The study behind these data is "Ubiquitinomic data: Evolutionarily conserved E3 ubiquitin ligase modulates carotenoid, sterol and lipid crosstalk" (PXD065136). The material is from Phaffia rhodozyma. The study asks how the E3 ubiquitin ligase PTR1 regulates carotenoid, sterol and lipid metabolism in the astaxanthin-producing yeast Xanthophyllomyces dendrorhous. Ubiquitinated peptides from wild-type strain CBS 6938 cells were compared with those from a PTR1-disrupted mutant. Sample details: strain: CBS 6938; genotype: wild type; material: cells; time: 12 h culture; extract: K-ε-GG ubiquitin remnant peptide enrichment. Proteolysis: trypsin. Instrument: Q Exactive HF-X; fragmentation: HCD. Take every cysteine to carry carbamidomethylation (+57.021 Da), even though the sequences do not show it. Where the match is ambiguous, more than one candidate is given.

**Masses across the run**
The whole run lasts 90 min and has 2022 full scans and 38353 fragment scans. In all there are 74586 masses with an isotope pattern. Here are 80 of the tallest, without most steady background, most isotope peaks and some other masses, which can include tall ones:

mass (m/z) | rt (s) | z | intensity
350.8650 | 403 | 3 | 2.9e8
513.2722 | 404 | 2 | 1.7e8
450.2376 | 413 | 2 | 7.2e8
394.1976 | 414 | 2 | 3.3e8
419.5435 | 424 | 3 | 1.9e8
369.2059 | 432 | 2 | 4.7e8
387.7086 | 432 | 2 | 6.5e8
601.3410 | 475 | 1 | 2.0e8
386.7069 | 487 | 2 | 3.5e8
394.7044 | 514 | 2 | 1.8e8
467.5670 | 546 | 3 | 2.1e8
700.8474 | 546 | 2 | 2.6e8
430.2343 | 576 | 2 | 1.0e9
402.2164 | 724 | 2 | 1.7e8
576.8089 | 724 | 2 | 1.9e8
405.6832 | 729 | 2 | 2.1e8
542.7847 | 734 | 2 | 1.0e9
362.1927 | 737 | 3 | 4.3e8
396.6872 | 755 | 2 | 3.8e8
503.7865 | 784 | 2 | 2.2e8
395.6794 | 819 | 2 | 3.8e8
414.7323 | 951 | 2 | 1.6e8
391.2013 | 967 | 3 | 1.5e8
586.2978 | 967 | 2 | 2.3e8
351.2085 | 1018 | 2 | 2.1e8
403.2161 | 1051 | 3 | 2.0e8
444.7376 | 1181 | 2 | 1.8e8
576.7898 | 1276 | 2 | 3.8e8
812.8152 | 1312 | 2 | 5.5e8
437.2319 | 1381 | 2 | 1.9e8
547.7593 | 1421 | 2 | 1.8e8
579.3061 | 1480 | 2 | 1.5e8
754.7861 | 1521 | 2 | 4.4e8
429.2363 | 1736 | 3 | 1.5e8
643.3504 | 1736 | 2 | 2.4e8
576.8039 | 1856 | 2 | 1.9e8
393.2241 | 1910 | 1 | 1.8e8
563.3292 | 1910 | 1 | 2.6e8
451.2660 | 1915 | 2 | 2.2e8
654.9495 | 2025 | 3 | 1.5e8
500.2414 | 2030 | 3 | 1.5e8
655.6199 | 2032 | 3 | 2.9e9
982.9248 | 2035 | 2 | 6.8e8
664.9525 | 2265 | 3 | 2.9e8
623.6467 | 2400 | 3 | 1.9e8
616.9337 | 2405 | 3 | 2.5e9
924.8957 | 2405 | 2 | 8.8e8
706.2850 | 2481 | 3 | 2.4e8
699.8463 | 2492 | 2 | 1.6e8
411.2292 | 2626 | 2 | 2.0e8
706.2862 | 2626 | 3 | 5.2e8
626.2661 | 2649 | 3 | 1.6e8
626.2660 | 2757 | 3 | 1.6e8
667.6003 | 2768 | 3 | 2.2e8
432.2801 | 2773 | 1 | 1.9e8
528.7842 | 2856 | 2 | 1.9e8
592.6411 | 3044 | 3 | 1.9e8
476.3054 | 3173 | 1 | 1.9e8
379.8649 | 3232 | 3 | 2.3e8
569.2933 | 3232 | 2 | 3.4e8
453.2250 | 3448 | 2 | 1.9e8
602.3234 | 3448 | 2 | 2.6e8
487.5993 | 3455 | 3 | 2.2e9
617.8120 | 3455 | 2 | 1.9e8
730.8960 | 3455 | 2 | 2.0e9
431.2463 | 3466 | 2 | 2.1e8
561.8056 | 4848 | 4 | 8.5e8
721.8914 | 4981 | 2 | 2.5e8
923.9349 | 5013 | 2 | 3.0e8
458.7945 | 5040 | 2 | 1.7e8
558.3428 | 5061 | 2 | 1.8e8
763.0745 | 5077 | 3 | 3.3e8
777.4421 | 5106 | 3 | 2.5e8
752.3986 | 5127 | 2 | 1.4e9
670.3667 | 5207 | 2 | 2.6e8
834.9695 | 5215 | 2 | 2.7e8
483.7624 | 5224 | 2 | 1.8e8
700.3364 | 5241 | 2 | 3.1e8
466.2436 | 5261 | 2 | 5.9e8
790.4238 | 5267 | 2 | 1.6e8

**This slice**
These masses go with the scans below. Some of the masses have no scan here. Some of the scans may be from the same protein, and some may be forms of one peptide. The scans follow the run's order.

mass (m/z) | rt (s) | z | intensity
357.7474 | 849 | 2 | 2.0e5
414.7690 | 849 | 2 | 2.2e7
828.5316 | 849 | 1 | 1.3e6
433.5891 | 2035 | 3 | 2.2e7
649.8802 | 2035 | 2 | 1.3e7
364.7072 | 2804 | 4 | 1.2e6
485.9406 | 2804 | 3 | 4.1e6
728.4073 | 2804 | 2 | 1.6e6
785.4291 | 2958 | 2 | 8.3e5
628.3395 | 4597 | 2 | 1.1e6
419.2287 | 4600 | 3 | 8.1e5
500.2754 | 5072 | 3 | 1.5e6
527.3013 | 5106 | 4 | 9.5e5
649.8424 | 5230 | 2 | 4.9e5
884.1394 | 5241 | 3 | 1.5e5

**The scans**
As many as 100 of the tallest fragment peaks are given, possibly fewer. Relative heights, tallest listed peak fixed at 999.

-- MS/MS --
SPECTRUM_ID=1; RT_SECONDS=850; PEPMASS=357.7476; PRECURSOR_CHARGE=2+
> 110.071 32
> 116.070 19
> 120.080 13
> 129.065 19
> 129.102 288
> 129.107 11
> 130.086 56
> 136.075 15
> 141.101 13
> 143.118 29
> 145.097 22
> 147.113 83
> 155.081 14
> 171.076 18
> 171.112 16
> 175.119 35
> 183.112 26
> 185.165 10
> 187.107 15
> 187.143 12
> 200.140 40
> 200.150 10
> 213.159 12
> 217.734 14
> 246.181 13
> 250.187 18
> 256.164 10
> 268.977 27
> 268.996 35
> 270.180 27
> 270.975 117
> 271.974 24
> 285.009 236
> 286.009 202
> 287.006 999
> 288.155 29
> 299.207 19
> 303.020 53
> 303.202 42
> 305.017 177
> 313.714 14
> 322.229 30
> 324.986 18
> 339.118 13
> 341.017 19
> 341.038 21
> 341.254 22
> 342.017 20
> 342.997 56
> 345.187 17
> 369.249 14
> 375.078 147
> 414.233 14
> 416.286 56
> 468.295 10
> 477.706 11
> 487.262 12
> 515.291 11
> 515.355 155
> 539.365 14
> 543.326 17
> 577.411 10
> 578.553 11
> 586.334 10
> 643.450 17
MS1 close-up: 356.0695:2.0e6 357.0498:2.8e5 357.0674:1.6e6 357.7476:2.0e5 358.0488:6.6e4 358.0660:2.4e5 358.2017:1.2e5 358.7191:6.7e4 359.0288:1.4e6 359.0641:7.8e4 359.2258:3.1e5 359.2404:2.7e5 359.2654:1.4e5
ID: AKVLGVK
Confidence: 0.95
Identified fragments:
m/z 129.10: y_1-H2O
m/z 515.36: y_5
m/z 147.11: y_1
m/z 130.09: y_1-NH3
m/z 416.29: y_4
m/z 303.20: y_3
m/z 200.14: b_2
m/z 322.23: y_6(2+)
m/z 183.11: b_2-NH3
m/z 299.21: b_3
m/z 643.45: y_6
m/z 313.71: y_6-NH3(2+)
m/z 246.18: y_2

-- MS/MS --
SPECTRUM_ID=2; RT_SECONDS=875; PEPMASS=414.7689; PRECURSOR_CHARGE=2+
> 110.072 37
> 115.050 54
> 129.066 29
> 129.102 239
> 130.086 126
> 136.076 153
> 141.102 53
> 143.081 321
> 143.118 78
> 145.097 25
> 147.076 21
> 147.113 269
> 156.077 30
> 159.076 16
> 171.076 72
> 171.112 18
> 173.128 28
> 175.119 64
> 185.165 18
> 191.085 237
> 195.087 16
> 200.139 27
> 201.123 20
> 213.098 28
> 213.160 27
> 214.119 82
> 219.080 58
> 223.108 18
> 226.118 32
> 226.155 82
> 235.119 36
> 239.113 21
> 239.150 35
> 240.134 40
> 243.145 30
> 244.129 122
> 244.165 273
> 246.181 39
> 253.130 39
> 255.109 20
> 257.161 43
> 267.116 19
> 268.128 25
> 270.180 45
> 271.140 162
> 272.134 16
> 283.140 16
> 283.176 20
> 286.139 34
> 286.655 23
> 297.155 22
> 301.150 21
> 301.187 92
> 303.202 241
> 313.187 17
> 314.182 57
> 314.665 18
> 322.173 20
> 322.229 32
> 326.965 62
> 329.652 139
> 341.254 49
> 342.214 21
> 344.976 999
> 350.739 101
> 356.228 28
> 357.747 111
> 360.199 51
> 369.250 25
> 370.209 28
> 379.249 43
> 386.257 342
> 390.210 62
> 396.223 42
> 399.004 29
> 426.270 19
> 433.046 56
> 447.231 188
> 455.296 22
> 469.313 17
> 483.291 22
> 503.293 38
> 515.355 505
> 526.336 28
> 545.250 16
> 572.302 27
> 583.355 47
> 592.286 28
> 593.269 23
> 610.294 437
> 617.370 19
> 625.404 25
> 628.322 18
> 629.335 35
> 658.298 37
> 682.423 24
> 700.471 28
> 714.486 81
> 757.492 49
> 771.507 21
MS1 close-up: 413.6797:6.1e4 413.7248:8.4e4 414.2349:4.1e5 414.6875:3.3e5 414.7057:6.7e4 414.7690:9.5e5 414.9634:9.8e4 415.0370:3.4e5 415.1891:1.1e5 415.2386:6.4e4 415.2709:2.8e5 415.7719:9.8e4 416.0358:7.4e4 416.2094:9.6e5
Against scan 1, this peptide measures about 114.04 Da heavier. Shared peaks include that scan's y_1, y_2, y_3 and y_5. Shifted by that mass, divided by the ion's charge: scan 1's b_2 to 314.18, y_6 to 757.49, y_6(2+) to 379.25.
ID: AK[GG]VLGVK
Confidence: 0.98
Identified fragments:
m/z 515.36: y_5
m/z 147.11: y_1
m/z 303.20: y_3
m/z 129.10: y_1-H2O
m/z 130.09: y_1-NH3
m/z 314.18: b_2
m/z 757.49: y_6
m/z 583.36: b_5
m/z 379.25: y_6(2+)
m/z 396.22: b_3-NH3
m/z 246.18: y_2
m/z 526.34: b_4
m/z 682.42: b_6
m/z 297.16: b_2-NH3
m/z 283.18: b_5-H2O(2+)

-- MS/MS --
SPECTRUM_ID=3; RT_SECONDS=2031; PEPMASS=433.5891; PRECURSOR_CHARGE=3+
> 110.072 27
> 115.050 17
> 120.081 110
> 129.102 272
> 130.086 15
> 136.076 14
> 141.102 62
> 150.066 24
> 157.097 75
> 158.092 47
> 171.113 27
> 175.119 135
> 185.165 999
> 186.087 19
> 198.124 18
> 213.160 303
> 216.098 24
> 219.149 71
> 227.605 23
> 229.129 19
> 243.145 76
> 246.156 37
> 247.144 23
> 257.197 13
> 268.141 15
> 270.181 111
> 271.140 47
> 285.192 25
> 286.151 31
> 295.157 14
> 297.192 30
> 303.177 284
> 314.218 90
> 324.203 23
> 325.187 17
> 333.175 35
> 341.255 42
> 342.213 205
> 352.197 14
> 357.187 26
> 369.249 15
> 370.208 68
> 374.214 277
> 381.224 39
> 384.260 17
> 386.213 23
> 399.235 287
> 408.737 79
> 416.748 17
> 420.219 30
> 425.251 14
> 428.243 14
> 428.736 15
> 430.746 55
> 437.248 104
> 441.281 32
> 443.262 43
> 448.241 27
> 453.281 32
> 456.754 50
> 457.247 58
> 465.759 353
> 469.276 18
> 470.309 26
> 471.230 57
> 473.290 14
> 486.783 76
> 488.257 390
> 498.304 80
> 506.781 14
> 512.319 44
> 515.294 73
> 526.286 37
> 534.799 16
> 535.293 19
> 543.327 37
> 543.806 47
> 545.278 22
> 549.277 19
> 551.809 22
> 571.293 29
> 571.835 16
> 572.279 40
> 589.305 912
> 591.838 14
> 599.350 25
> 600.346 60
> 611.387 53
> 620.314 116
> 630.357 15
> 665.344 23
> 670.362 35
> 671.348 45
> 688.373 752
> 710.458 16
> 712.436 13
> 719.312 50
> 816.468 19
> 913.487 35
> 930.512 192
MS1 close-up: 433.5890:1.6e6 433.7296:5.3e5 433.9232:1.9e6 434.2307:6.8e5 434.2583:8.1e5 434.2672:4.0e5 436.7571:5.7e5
ID: VLGVK[GG]VTNAGAR
Confidence: 0.99
Identified fragments:
m/z 185.17: a_2
m/z 589.31: y_6
m/z 688.37: y_7
m/z 488.26: y_5
m/z 465.76: y_8(2+)
m/z 213.16: b_2
m/z 399.24: internal-GVK[GG]
m/z 303.18: y_3
m/z 374.21: y_4
m/z 129.10: internal-GV-CO
m/z 342.21: internal-VK[GG]
m/z 930.51: y_8
m/z 175.12: y_1
m/z 270.18: b_3
m/z 314.22: internal-VK[GG]-CO
m/z 498.30: internal-GVK[GG]V
m/z 157.10: internal-GV
m/z 515.29: y_9(2+)
m/z 600.35: y_11(2+)
m/z 457.25: y_8-NH3(2+)
m/z 471.23: y_5-NH3
m/z 611.39: b_5
m/z 456.75: y_8-H2O(2+)
m/z 158.09: y_1-NH3
m/z 543.81: y_10(2+)
m/z 671.35: y_7-NH3
m/z 512.32: internal-LGVK[GG]
m/z 443.26: internal-K[GG]VT
m/z 341.26: a_4
m/z 572.28: y_6-NH3
m/z 246.16: y_2
m/z 913.49: y_8-NH3
m/z 670.36: y_7-H2O
m/z 441.28: internal-VK[GG]V
m/z 286.15: y_3-NH3
m/z 297.19: b_5-H2O(2+)
m/z 571.29: y_6-H2O
m/z 171.11: internal-LG
m/z 357.19: y_4-NH3
m/z 216.10: internal-TN
m/z 535.29: y_10-NH3(2+)
m/z 229.13: y_2-NH3
m/z 186.09: internal-NA
m/z 710.46: b_6
m/z 534.80: y_10-H2O(2+)
m/z 369.25: b_4
m/z 591.84: y_11-NH3(2+)
m/z 425.25: internal-K[GG]VT-H2O
m/z 295.16: y_6(2+)
m/z 506.78: y_9-NH3(2+)

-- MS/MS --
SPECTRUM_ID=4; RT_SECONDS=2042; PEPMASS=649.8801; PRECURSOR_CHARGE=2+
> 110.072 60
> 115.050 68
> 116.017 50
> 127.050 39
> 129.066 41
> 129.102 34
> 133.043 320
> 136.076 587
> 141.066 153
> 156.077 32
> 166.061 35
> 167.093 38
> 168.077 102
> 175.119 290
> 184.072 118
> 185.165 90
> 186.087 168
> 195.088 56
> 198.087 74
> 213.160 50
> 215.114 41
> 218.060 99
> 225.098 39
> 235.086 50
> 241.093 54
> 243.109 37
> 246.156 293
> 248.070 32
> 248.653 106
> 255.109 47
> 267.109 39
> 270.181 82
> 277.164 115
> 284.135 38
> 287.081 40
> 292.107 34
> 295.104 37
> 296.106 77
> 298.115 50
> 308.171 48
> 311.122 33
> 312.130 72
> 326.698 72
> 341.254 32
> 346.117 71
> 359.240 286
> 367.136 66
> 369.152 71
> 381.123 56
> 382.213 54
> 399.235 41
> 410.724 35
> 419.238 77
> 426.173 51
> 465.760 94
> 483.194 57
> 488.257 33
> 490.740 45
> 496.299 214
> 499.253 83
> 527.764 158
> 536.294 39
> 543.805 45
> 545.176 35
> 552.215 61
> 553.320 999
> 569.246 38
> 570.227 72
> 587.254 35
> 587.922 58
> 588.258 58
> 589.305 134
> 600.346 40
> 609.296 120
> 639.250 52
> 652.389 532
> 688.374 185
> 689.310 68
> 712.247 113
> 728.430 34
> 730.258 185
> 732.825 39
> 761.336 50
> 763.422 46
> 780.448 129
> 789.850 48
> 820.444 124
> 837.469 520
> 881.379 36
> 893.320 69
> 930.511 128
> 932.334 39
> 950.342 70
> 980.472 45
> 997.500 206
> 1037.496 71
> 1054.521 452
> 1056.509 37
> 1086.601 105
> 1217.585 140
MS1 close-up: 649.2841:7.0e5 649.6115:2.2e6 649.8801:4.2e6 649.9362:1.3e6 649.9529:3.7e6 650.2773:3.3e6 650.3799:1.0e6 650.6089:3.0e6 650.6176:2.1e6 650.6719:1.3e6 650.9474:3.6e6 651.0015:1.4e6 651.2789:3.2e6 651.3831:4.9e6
The same neutral mass as scan 3, in a different charge state and at about the same time. Shared peaks include that scan's y_2, y_5, y_6, y_7, y_8, y_8(2+), y_10(2+) and y_11(2+).
ID: VLGVK[GG]VTNAGAR
Confidence: 0.90
Identified fragments:
m/z 246.16: y_2
m/z 175.12: y_1
m/z 688.37: y_7
m/z 589.31: y_6
m/z 930.51: y_8
m/z 1086.60: y_10
m/z 465.76: y_8(2+)
m/z 185.17: a_2
m/z 270.18: b_3
m/z 213.16: b_2
m/z 543.81: y_10(2+)
m/z 600.35: y_11(2+)
m/z 488.26: y_5

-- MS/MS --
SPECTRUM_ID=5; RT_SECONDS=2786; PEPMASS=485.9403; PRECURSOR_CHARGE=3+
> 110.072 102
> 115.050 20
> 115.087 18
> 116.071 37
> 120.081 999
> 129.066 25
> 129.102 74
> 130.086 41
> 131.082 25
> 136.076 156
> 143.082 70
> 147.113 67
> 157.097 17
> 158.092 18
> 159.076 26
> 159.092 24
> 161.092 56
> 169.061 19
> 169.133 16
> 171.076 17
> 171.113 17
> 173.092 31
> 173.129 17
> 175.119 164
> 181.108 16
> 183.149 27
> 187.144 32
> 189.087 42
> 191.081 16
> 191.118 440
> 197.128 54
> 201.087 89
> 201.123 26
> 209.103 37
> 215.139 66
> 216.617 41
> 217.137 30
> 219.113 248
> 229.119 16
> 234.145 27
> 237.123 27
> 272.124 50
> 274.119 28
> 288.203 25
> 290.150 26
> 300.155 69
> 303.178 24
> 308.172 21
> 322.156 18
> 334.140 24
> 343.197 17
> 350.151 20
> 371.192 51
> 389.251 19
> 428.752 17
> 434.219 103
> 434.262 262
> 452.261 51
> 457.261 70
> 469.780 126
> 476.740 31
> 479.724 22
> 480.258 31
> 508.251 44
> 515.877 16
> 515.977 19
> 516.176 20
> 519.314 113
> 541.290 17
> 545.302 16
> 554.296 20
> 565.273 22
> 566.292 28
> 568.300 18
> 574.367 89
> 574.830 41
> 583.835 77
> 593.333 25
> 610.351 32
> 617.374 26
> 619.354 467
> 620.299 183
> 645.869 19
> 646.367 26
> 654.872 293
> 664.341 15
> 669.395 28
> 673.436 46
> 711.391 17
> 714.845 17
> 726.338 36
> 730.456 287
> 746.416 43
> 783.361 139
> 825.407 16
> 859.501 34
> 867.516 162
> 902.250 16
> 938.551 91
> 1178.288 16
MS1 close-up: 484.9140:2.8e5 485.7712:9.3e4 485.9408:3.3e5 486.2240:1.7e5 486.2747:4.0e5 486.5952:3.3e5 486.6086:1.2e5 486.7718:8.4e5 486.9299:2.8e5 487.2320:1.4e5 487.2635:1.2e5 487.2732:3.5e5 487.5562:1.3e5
ID: FAAEVAHGVSALKR
Confidence: 0.99
Identified fragments:
m/z 120.08: F immonium
m/z 619.35: y_12(2+)
m/z 191.12: a_2
m/z 654.87: y_13(2+)
m/z 730.46: y_7
m/z 434.26: y_8(2+)
m/z 219.11: b_2
m/z 175.12: y_1
m/z 867.52: y_8
m/z 469.78: y_9(2+)
m/z 519.31: y_10(2+)
m/z 110.07: H immonium
m/z 938.55: y_9
m/z 201.09: internal-AE
m/z 574.37: y_5
m/z 583.84: y_11(2+)
m/z 129.10: internal-GV-CO
m/z 143.08: internal-AA
m/z 300.16: internal-AEV
m/z 371.19: internal-AAEV
m/z 272.12: internal-AAE
m/z 673.44: y_6
m/z 574.83: y_11-H2O(2+)
m/z 209.10: internal-AH
m/z 610.35: y_12-H2O(2+)
m/z 173.09: internal-AE-CO
m/z 646.37: y_13-H2O(2+) 13C
m/z 290.15: b_3
m/z 201.12: internal-EV-CO
m/z 159.08: internal-SA
m/z 131.08: internal-SA-CO
m/z 308.17: internal-VAH
m/z 645.87: y_13-H2O(2+)
m/z 115.09: internal-AA-CO
m/z 158.09: y_1-NH3
m/z 568.30: b_12-H2O(2+)
m/z 171.11: internal-VA
m/z 157.10: internal-GV
m/z 181.11: internal-AH-CO
m/z 229.12: internal-EV

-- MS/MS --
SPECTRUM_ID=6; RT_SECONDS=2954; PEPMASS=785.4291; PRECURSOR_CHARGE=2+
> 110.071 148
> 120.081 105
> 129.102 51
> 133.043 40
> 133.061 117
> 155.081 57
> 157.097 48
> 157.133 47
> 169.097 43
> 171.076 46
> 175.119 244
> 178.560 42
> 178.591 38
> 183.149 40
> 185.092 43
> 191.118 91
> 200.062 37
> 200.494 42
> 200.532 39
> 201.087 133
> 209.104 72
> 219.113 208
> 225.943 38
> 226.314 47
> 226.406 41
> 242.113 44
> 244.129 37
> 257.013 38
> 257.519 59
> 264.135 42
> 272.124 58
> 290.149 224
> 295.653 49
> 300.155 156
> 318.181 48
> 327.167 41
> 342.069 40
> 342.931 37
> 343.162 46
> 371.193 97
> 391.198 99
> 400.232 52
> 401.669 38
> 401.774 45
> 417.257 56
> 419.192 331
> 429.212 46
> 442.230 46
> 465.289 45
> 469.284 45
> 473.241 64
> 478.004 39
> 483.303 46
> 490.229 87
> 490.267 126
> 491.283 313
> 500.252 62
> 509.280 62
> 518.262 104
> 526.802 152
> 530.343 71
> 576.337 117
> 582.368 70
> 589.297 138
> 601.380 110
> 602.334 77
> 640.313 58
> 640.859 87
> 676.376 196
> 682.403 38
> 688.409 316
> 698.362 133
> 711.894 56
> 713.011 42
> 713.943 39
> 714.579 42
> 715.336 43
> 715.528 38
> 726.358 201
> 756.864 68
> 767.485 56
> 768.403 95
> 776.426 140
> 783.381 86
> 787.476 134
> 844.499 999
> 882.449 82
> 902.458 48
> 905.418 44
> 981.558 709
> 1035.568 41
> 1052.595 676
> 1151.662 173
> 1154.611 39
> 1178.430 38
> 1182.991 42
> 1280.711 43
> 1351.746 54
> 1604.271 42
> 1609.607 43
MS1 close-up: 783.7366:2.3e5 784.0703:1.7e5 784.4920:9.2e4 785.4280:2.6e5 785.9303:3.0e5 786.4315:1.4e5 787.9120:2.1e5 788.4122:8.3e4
Compared with scan 5, the neutral mass is about 114.04 Da heavier. The peaks in common include that scan's b_2, b_3 and y_1. Shifted by that mass, divided by the ion's charge: scan 5's y_5 to 688.41, y_6 to 787.48, y_7 to 844.50, y_8 to 981.56, y_8(2+) to 491.28.
ID: FAAEVAHGVSALK[GG]R
Confidence: 0.99
Identified fragments:
m/z 844.50: y_7
m/z 981.56: y_8
m/z 1052.60: y_9
m/z 419.19: b_4
m/z 688.41: y_5
m/z 491.28: y_8(2+)
m/z 175.12: y_1
m/z 290.15: b_3
m/z 219.11: b_2
m/z 726.36: b_7
m/z 676.38: y_12(2+)
m/z 1151.66: y_10
m/z 300.16: internal-AEV
m/z 526.80: y_9(2+)
m/z 110.07: H immonium
m/z 776.43: precursor-H2O(2+)
m/z 589.30: b_6
m/z 787.48: y_6
m/z 201.09: internal-AE
m/z 698.36: a_7
m/z 490.27: a_5
m/z 576.34: y_10(2+)
m/z 601.38: y_4
m/z 120.08: F immonium
m/z 518.26: b_5
m/z 391.20: a_4
m/z 371.19: internal-AAEV
m/z 191.12: a_2
m/z 640.86: y_11(2+)
m/z 783.38: b_8
m/z 882.45: b_9
m/z 209.10: internal-AH
m/z 530.34: y_3
m/z 500.25: b_5-H2O
m/z 272.12: internal-AAE
m/z 711.89: y_13(2+)
m/z 417.26: y_2
m/z 1351.75: y_12
m/z 400.23: y_2-NH3
m/z 129.10: internal-GV-CO
m/z 157.10: internal-GV
m/z 1280.71: y_11
m/z 1035.57: y_9-NH3
m/z 244.13: internal-GVS

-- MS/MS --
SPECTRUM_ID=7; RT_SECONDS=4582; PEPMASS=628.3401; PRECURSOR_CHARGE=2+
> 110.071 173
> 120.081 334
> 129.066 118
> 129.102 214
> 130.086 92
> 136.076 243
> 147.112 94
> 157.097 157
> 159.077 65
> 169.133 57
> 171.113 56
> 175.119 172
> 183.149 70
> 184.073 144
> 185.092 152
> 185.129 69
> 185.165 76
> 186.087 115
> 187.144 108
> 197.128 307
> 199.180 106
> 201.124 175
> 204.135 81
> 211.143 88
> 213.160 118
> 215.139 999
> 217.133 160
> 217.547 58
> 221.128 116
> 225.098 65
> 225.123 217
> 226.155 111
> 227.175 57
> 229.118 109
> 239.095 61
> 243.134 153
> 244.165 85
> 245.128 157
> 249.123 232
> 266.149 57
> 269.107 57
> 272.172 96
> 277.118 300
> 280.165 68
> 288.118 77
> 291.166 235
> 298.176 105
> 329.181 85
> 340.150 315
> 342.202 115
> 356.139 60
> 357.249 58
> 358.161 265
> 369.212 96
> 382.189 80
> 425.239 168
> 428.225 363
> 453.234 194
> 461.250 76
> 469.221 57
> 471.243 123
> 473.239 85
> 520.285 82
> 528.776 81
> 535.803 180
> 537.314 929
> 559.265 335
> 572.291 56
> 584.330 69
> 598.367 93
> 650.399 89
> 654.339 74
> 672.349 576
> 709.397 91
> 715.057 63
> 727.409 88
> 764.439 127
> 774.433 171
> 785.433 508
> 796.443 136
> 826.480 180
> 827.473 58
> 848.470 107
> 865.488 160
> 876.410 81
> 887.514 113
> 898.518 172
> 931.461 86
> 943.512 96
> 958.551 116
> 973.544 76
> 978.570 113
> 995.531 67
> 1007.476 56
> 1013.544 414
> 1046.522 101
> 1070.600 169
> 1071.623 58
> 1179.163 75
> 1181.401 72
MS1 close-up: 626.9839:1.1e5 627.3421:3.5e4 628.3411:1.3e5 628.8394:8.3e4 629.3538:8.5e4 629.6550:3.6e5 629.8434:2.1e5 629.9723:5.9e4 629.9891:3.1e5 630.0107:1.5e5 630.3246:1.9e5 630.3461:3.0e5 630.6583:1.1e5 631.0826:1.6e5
ID: EIDLLLMHSGK
Confidence: 0.99
Identified fragments:
m/z 215.14: a_2
m/z 672.35: y_6
m/z 785.43: y_7
m/z 1013.54: y_9
m/z 428.23: y_4
m/z 559.27: y_5
m/z 340.15: b_3-H2O
m/z 358.16: b_3
m/z 291.17: y_3
m/z 225.12: b_2-H2O
m/z 129.10: y_1-H2O
m/z 453.23: b_4-H2O
m/z 110.07: H immonium
m/z 898.52: y_8
m/z 243.13: b_2
m/z 471.24: b_4
m/z 342.20: internal-IDL
m/z 147.11: y_1
m/z 130.09: y_1-NH3
m/z 204.14: y_2
m/z 382.19: internal-LMH
m/z 654.34: y_6-H2O
m/z 584.33: b_5
m/z 995.53: y_9-H2O
m/z 356.14: internal-MHS
m/z 469.22: internal-LMHS

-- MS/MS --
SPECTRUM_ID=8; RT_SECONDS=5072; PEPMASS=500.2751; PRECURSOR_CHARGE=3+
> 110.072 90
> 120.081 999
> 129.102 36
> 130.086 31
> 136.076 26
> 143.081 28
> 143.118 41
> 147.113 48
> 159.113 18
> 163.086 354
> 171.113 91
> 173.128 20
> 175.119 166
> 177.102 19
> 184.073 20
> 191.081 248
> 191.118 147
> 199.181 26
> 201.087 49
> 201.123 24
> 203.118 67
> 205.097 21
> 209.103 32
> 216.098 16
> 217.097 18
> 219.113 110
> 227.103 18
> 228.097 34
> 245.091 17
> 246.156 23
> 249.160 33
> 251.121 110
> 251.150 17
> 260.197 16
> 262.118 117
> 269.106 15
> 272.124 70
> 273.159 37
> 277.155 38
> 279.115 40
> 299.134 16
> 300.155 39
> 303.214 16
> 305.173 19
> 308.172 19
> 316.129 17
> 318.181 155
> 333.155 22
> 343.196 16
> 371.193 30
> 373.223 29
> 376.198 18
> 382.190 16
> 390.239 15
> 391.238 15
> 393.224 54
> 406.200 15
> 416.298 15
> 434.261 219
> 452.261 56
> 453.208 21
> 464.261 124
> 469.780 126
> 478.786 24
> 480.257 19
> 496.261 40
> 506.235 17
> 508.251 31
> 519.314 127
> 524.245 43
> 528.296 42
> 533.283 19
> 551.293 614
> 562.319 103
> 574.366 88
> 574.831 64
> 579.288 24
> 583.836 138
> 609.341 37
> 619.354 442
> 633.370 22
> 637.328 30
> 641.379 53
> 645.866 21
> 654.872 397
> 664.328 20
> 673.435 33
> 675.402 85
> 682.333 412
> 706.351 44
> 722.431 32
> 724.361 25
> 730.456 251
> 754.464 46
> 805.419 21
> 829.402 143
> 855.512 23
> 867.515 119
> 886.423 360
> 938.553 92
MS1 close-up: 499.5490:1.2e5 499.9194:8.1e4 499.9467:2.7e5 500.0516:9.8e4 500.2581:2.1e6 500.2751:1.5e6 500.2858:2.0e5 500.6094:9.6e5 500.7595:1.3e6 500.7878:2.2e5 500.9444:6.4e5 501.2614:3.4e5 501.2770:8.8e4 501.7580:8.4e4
Against scan 5, the neutral mass is about 43.00 Da heavier. The peaks in common include scan 5's y_8, y_8(2+), y_9, y_9(2+), y_10(2+), y_11(2+), y_12(2+) and y_13(2+). Shifted by that mass: that scan's b_2 to 262.12, b_3 to 333.16.
ID: [Carbamyl]-FAAEVAHGVSALKR
Confidence: 0.80
Runners-up: other 0.20
Identified fragments:
m/z 120.08: F immonium
m/z 619.35: y_12(2+)
m/z 654.87: y_13(2+)
m/z 163.09: a_1
m/z 730.46: y_7
m/z 191.08: b_1
m/z 434.26: y_8(2+)
m/z 175.12: y_1
m/z 583.84: y_11(2+)
m/z 519.31: y_10(2+)
m/z 469.78: y_9(2+)
m/z 867.52: y_8
m/z 262.12: b_2
m/z 938.55: y_9
m/z 171.11: internal-VA
m/z 110.07: H immonium
m/z 574.37: y_5
m/z 272.12: internal-AAE
m/z 574.83: y_11-H2O(2+)
m/z 201.09: internal-AE
m/z 143.12: internal-VA-CO
m/z 300.16: internal-AEV
m/z 673.44: y_6
m/z 209.10: internal-AH
m/z 371.19: internal-AAEV
m/z 143.08: internal-AA
m/z 333.16: b_3
m/z 645.87: y_13-H2O(2+)
m/z 308.17: internal-VAH
m/z 303.21: y_2
m/z 416.30: y_3

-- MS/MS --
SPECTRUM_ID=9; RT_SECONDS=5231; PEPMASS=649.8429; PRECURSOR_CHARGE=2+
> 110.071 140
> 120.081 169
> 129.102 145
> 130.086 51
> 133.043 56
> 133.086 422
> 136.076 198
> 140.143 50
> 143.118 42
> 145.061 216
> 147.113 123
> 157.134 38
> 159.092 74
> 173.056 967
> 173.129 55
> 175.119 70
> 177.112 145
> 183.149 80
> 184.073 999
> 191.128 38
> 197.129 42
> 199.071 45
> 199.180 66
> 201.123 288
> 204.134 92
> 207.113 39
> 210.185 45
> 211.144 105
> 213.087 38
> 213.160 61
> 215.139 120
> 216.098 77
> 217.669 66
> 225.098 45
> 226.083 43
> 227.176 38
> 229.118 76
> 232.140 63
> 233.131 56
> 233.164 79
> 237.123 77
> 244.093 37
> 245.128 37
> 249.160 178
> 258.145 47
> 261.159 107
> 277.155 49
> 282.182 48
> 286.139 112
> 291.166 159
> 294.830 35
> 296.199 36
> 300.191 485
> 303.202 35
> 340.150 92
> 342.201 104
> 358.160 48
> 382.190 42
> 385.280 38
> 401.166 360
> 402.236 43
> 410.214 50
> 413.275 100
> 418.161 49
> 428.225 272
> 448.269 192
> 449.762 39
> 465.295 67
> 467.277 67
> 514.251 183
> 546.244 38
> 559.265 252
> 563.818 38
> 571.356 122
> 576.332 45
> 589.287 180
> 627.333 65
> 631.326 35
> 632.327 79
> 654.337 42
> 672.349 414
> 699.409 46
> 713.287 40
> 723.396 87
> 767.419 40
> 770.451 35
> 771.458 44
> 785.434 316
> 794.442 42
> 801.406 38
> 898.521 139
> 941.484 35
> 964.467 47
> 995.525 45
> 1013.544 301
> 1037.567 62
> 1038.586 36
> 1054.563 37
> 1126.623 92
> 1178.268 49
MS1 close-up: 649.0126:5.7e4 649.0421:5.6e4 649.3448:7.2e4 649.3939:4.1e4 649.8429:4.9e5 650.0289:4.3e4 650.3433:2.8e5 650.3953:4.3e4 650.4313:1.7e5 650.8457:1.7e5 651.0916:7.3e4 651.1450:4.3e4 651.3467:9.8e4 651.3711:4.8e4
Against scan 7, this peptide measures about 43.01 Da heavier. The peaks in common include that scan's y_2, y_3, y_4, y_5, y_6, y_7, y_8 and y_9. Shifted by that mass: that scan's b_2 to 286.14, b_3 to 401.17, b_4 to 514.25, b_5 to 627.33.
ID: [Carbamyl]-EIDLLLMHSGK
Confidence: 0.90
Identified fragments:
m/z 173.06: b_1
m/z 672.35: y_6
m/z 401.17: b_3
m/z 785.43: y_7
m/z 1013.54: y_9
m/z 428.23: y_4
m/z 559.27: y_5
m/z 145.06: a_1
m/z 514.25: b_4
m/z 291.17: y_3
m/z 129.10: y_1-H2O
m/z 110.07: H immonium
m/z 898.52: y_8
m/z 147.11: y_1
m/z 286.14: b_2
m/z 342.20: internal-IDL
m/z 1126.62: y_10
m/z 204.13: y_2
m/z 627.33: b_5
m/z 130.09: y_1-NH3
m/z 410.21: y_4-H2O
m/z 258.15: a_2
m/z 995.53: y_9-H2O
m/z 654.34: y_6-H2O
m/z 382.19: internal-LMH
m/z 767.42: y_7-H2O
m/z 449.76: y_8(2+)
m/z 563.82: y_10(2+)

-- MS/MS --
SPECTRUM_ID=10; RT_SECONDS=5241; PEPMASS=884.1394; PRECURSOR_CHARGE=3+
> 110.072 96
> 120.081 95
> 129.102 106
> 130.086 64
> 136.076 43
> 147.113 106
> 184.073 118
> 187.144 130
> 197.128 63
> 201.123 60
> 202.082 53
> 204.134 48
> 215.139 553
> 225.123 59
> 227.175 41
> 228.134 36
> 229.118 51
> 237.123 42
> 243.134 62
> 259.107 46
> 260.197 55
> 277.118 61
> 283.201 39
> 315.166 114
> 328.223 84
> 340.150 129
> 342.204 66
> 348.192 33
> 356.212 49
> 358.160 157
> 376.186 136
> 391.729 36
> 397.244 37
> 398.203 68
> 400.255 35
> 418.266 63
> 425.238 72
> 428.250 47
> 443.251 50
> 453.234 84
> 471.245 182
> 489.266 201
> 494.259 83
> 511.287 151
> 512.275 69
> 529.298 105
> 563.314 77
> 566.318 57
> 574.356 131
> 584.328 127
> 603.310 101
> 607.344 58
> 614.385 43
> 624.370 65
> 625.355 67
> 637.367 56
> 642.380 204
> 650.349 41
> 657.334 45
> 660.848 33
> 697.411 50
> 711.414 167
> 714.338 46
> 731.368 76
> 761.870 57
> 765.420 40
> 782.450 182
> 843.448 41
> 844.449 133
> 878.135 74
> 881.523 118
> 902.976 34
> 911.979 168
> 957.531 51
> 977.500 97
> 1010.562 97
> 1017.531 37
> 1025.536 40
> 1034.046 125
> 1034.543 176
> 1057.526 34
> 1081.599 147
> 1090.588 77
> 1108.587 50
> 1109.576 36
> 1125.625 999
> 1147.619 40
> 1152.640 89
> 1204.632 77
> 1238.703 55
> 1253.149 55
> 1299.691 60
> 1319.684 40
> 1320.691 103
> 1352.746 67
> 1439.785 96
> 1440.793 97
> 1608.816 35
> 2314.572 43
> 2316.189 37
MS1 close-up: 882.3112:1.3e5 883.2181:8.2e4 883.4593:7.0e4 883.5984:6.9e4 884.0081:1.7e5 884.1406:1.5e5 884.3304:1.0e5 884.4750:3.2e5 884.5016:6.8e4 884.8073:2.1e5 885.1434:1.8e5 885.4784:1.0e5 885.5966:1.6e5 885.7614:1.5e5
Compared with scan 7, this peptide measures about 1394.73 Da heavier. The peaks in common include scan 7's b_2, b_3, b_4, b_5 and y_1.
ID: EIDLLLMHSGK[GG]FAAEVAHGVSALK
Confidence: 0.99
Identified fragments:
m/z 215.14: a_2
m/z 782.45: y_8
m/z 471.25: b_4
m/z 1034.54: b_9-H2O
m/z 911.98: y_17(2+)
m/z 711.41: y_7
m/z 358.16: b_3
m/z 1081.60: y_11
m/z 574.36: y_6
m/z 340.15: b_3-H2O
m/z 584.33: b_5
m/z 1034.05: y_19(2+)
m/z 881.52: y_9
m/z 315.17: internal-GVSA
m/z 129.10: y_1-H2O
m/z 147.11: y_1
m/z 977.50: y_18(2+)
m/z 1010.56: y_10
m/z 110.07: H immonium
m/z 120.08: F immonium
m/z 1152.64: y_12
m/z 453.23: b_4-H2O
m/z 1204.63: y_22(2+)
m/z 1090.59: y_20(2+)
m/z 878.14: precursor-H2O(3+)
m/z 342.20: internal-IDL
m/z 130.09: y_1-NH3
m/z 418.27: y_4
m/z 243.13: b_2
m/z 201.12: y_4-NH3(2+)
m/z 225.12: b_2-H2O
m/z 566.32: b_5-H2O
m/z 260.20: y_2
m/z 229.12: internal-ID
m/z 697.41: b_6
m/z 443.25: a_4
m/z 356.21: y_7(2+)
m/z 227.18: internal-LL
m/z 650.35: y_13(2+)
m/z 843.45: y_16(2+)
m/z 1025.54: y_19-NH3(2+)
m/z 765.42: y_8-NH3
m/z 391.73: y_8(2+)
m/z 400.26: y_4-H2O
m/z 902.98: y_17-H2O(2+)

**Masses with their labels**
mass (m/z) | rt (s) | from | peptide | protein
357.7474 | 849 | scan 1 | AKVLGVK | 60s ribosomal protein l32 (A0A0F7SUB6)
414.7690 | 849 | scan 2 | AK[GG]VLGVK | 60s ribosomal protein l32 (A0A0F7SUB6)
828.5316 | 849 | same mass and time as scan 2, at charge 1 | AK[GG]VLGVK | 60s ribosomal protein l32 (A0A0F7SUB6)
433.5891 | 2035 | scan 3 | VLGVK[GG]VTNAGAR | 60s ribosomal protein l32 (A0A0F7SUB6)
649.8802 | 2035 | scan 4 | VLGVK[GG]VTNAGAR | 60s ribosomal protein l32 (A0A0F7SUB6)
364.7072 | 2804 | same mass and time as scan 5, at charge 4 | FAAEVAHGVSALKR | 60s ribosomal protein l32 (A0A0F7SUB6)
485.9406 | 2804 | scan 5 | FAAEVAHGVSALKR | 60s ribosomal protein l32 (A0A0F7SUB6)
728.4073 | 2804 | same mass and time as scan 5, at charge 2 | FAAEVAHGVSALKR | 60s ribosomal protein l32 (A0A0F7SUB6)
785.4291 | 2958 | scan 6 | FAAEVAHGVSALK[GG]R | 60s ribosomal protein l32 (A0A0F7SUB6)
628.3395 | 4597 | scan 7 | EIDLLLMHSGK | 60s ribosomal protein l32 (A0A0F7SUB6)
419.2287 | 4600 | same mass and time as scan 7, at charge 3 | EIDLLLMHSGK | 60s ribosomal protein l32 (A0A0F7SUB6)
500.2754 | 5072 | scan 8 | [Carbamyl]-FAAEVAHGVSALKR (uncertain) | 60s ribosomal protein l32 (A0A0F7SUB6), if the peptide is right
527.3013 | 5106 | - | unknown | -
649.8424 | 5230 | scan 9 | [Carbamyl]-EIDLLLMHSGK | 60s ribosomal protein l32 (A0A0F7SUB6)
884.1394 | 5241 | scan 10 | EIDLLLMHSGK[GG]FAAEVAHGVSALK | 60s ribosomal protein l32 (A0A0F7SUB6)

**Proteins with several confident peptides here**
- Scans 1, 2, 3, 4, 5, 6, 7, 9 and 10: 5 peptides of 60s ribosomal protein l32 (A0A0F7SUB6, Phaffia rhodozyma). These scans cover residues 79-103 and 110-123 of its 128 residues. Scan 8 may belong here too.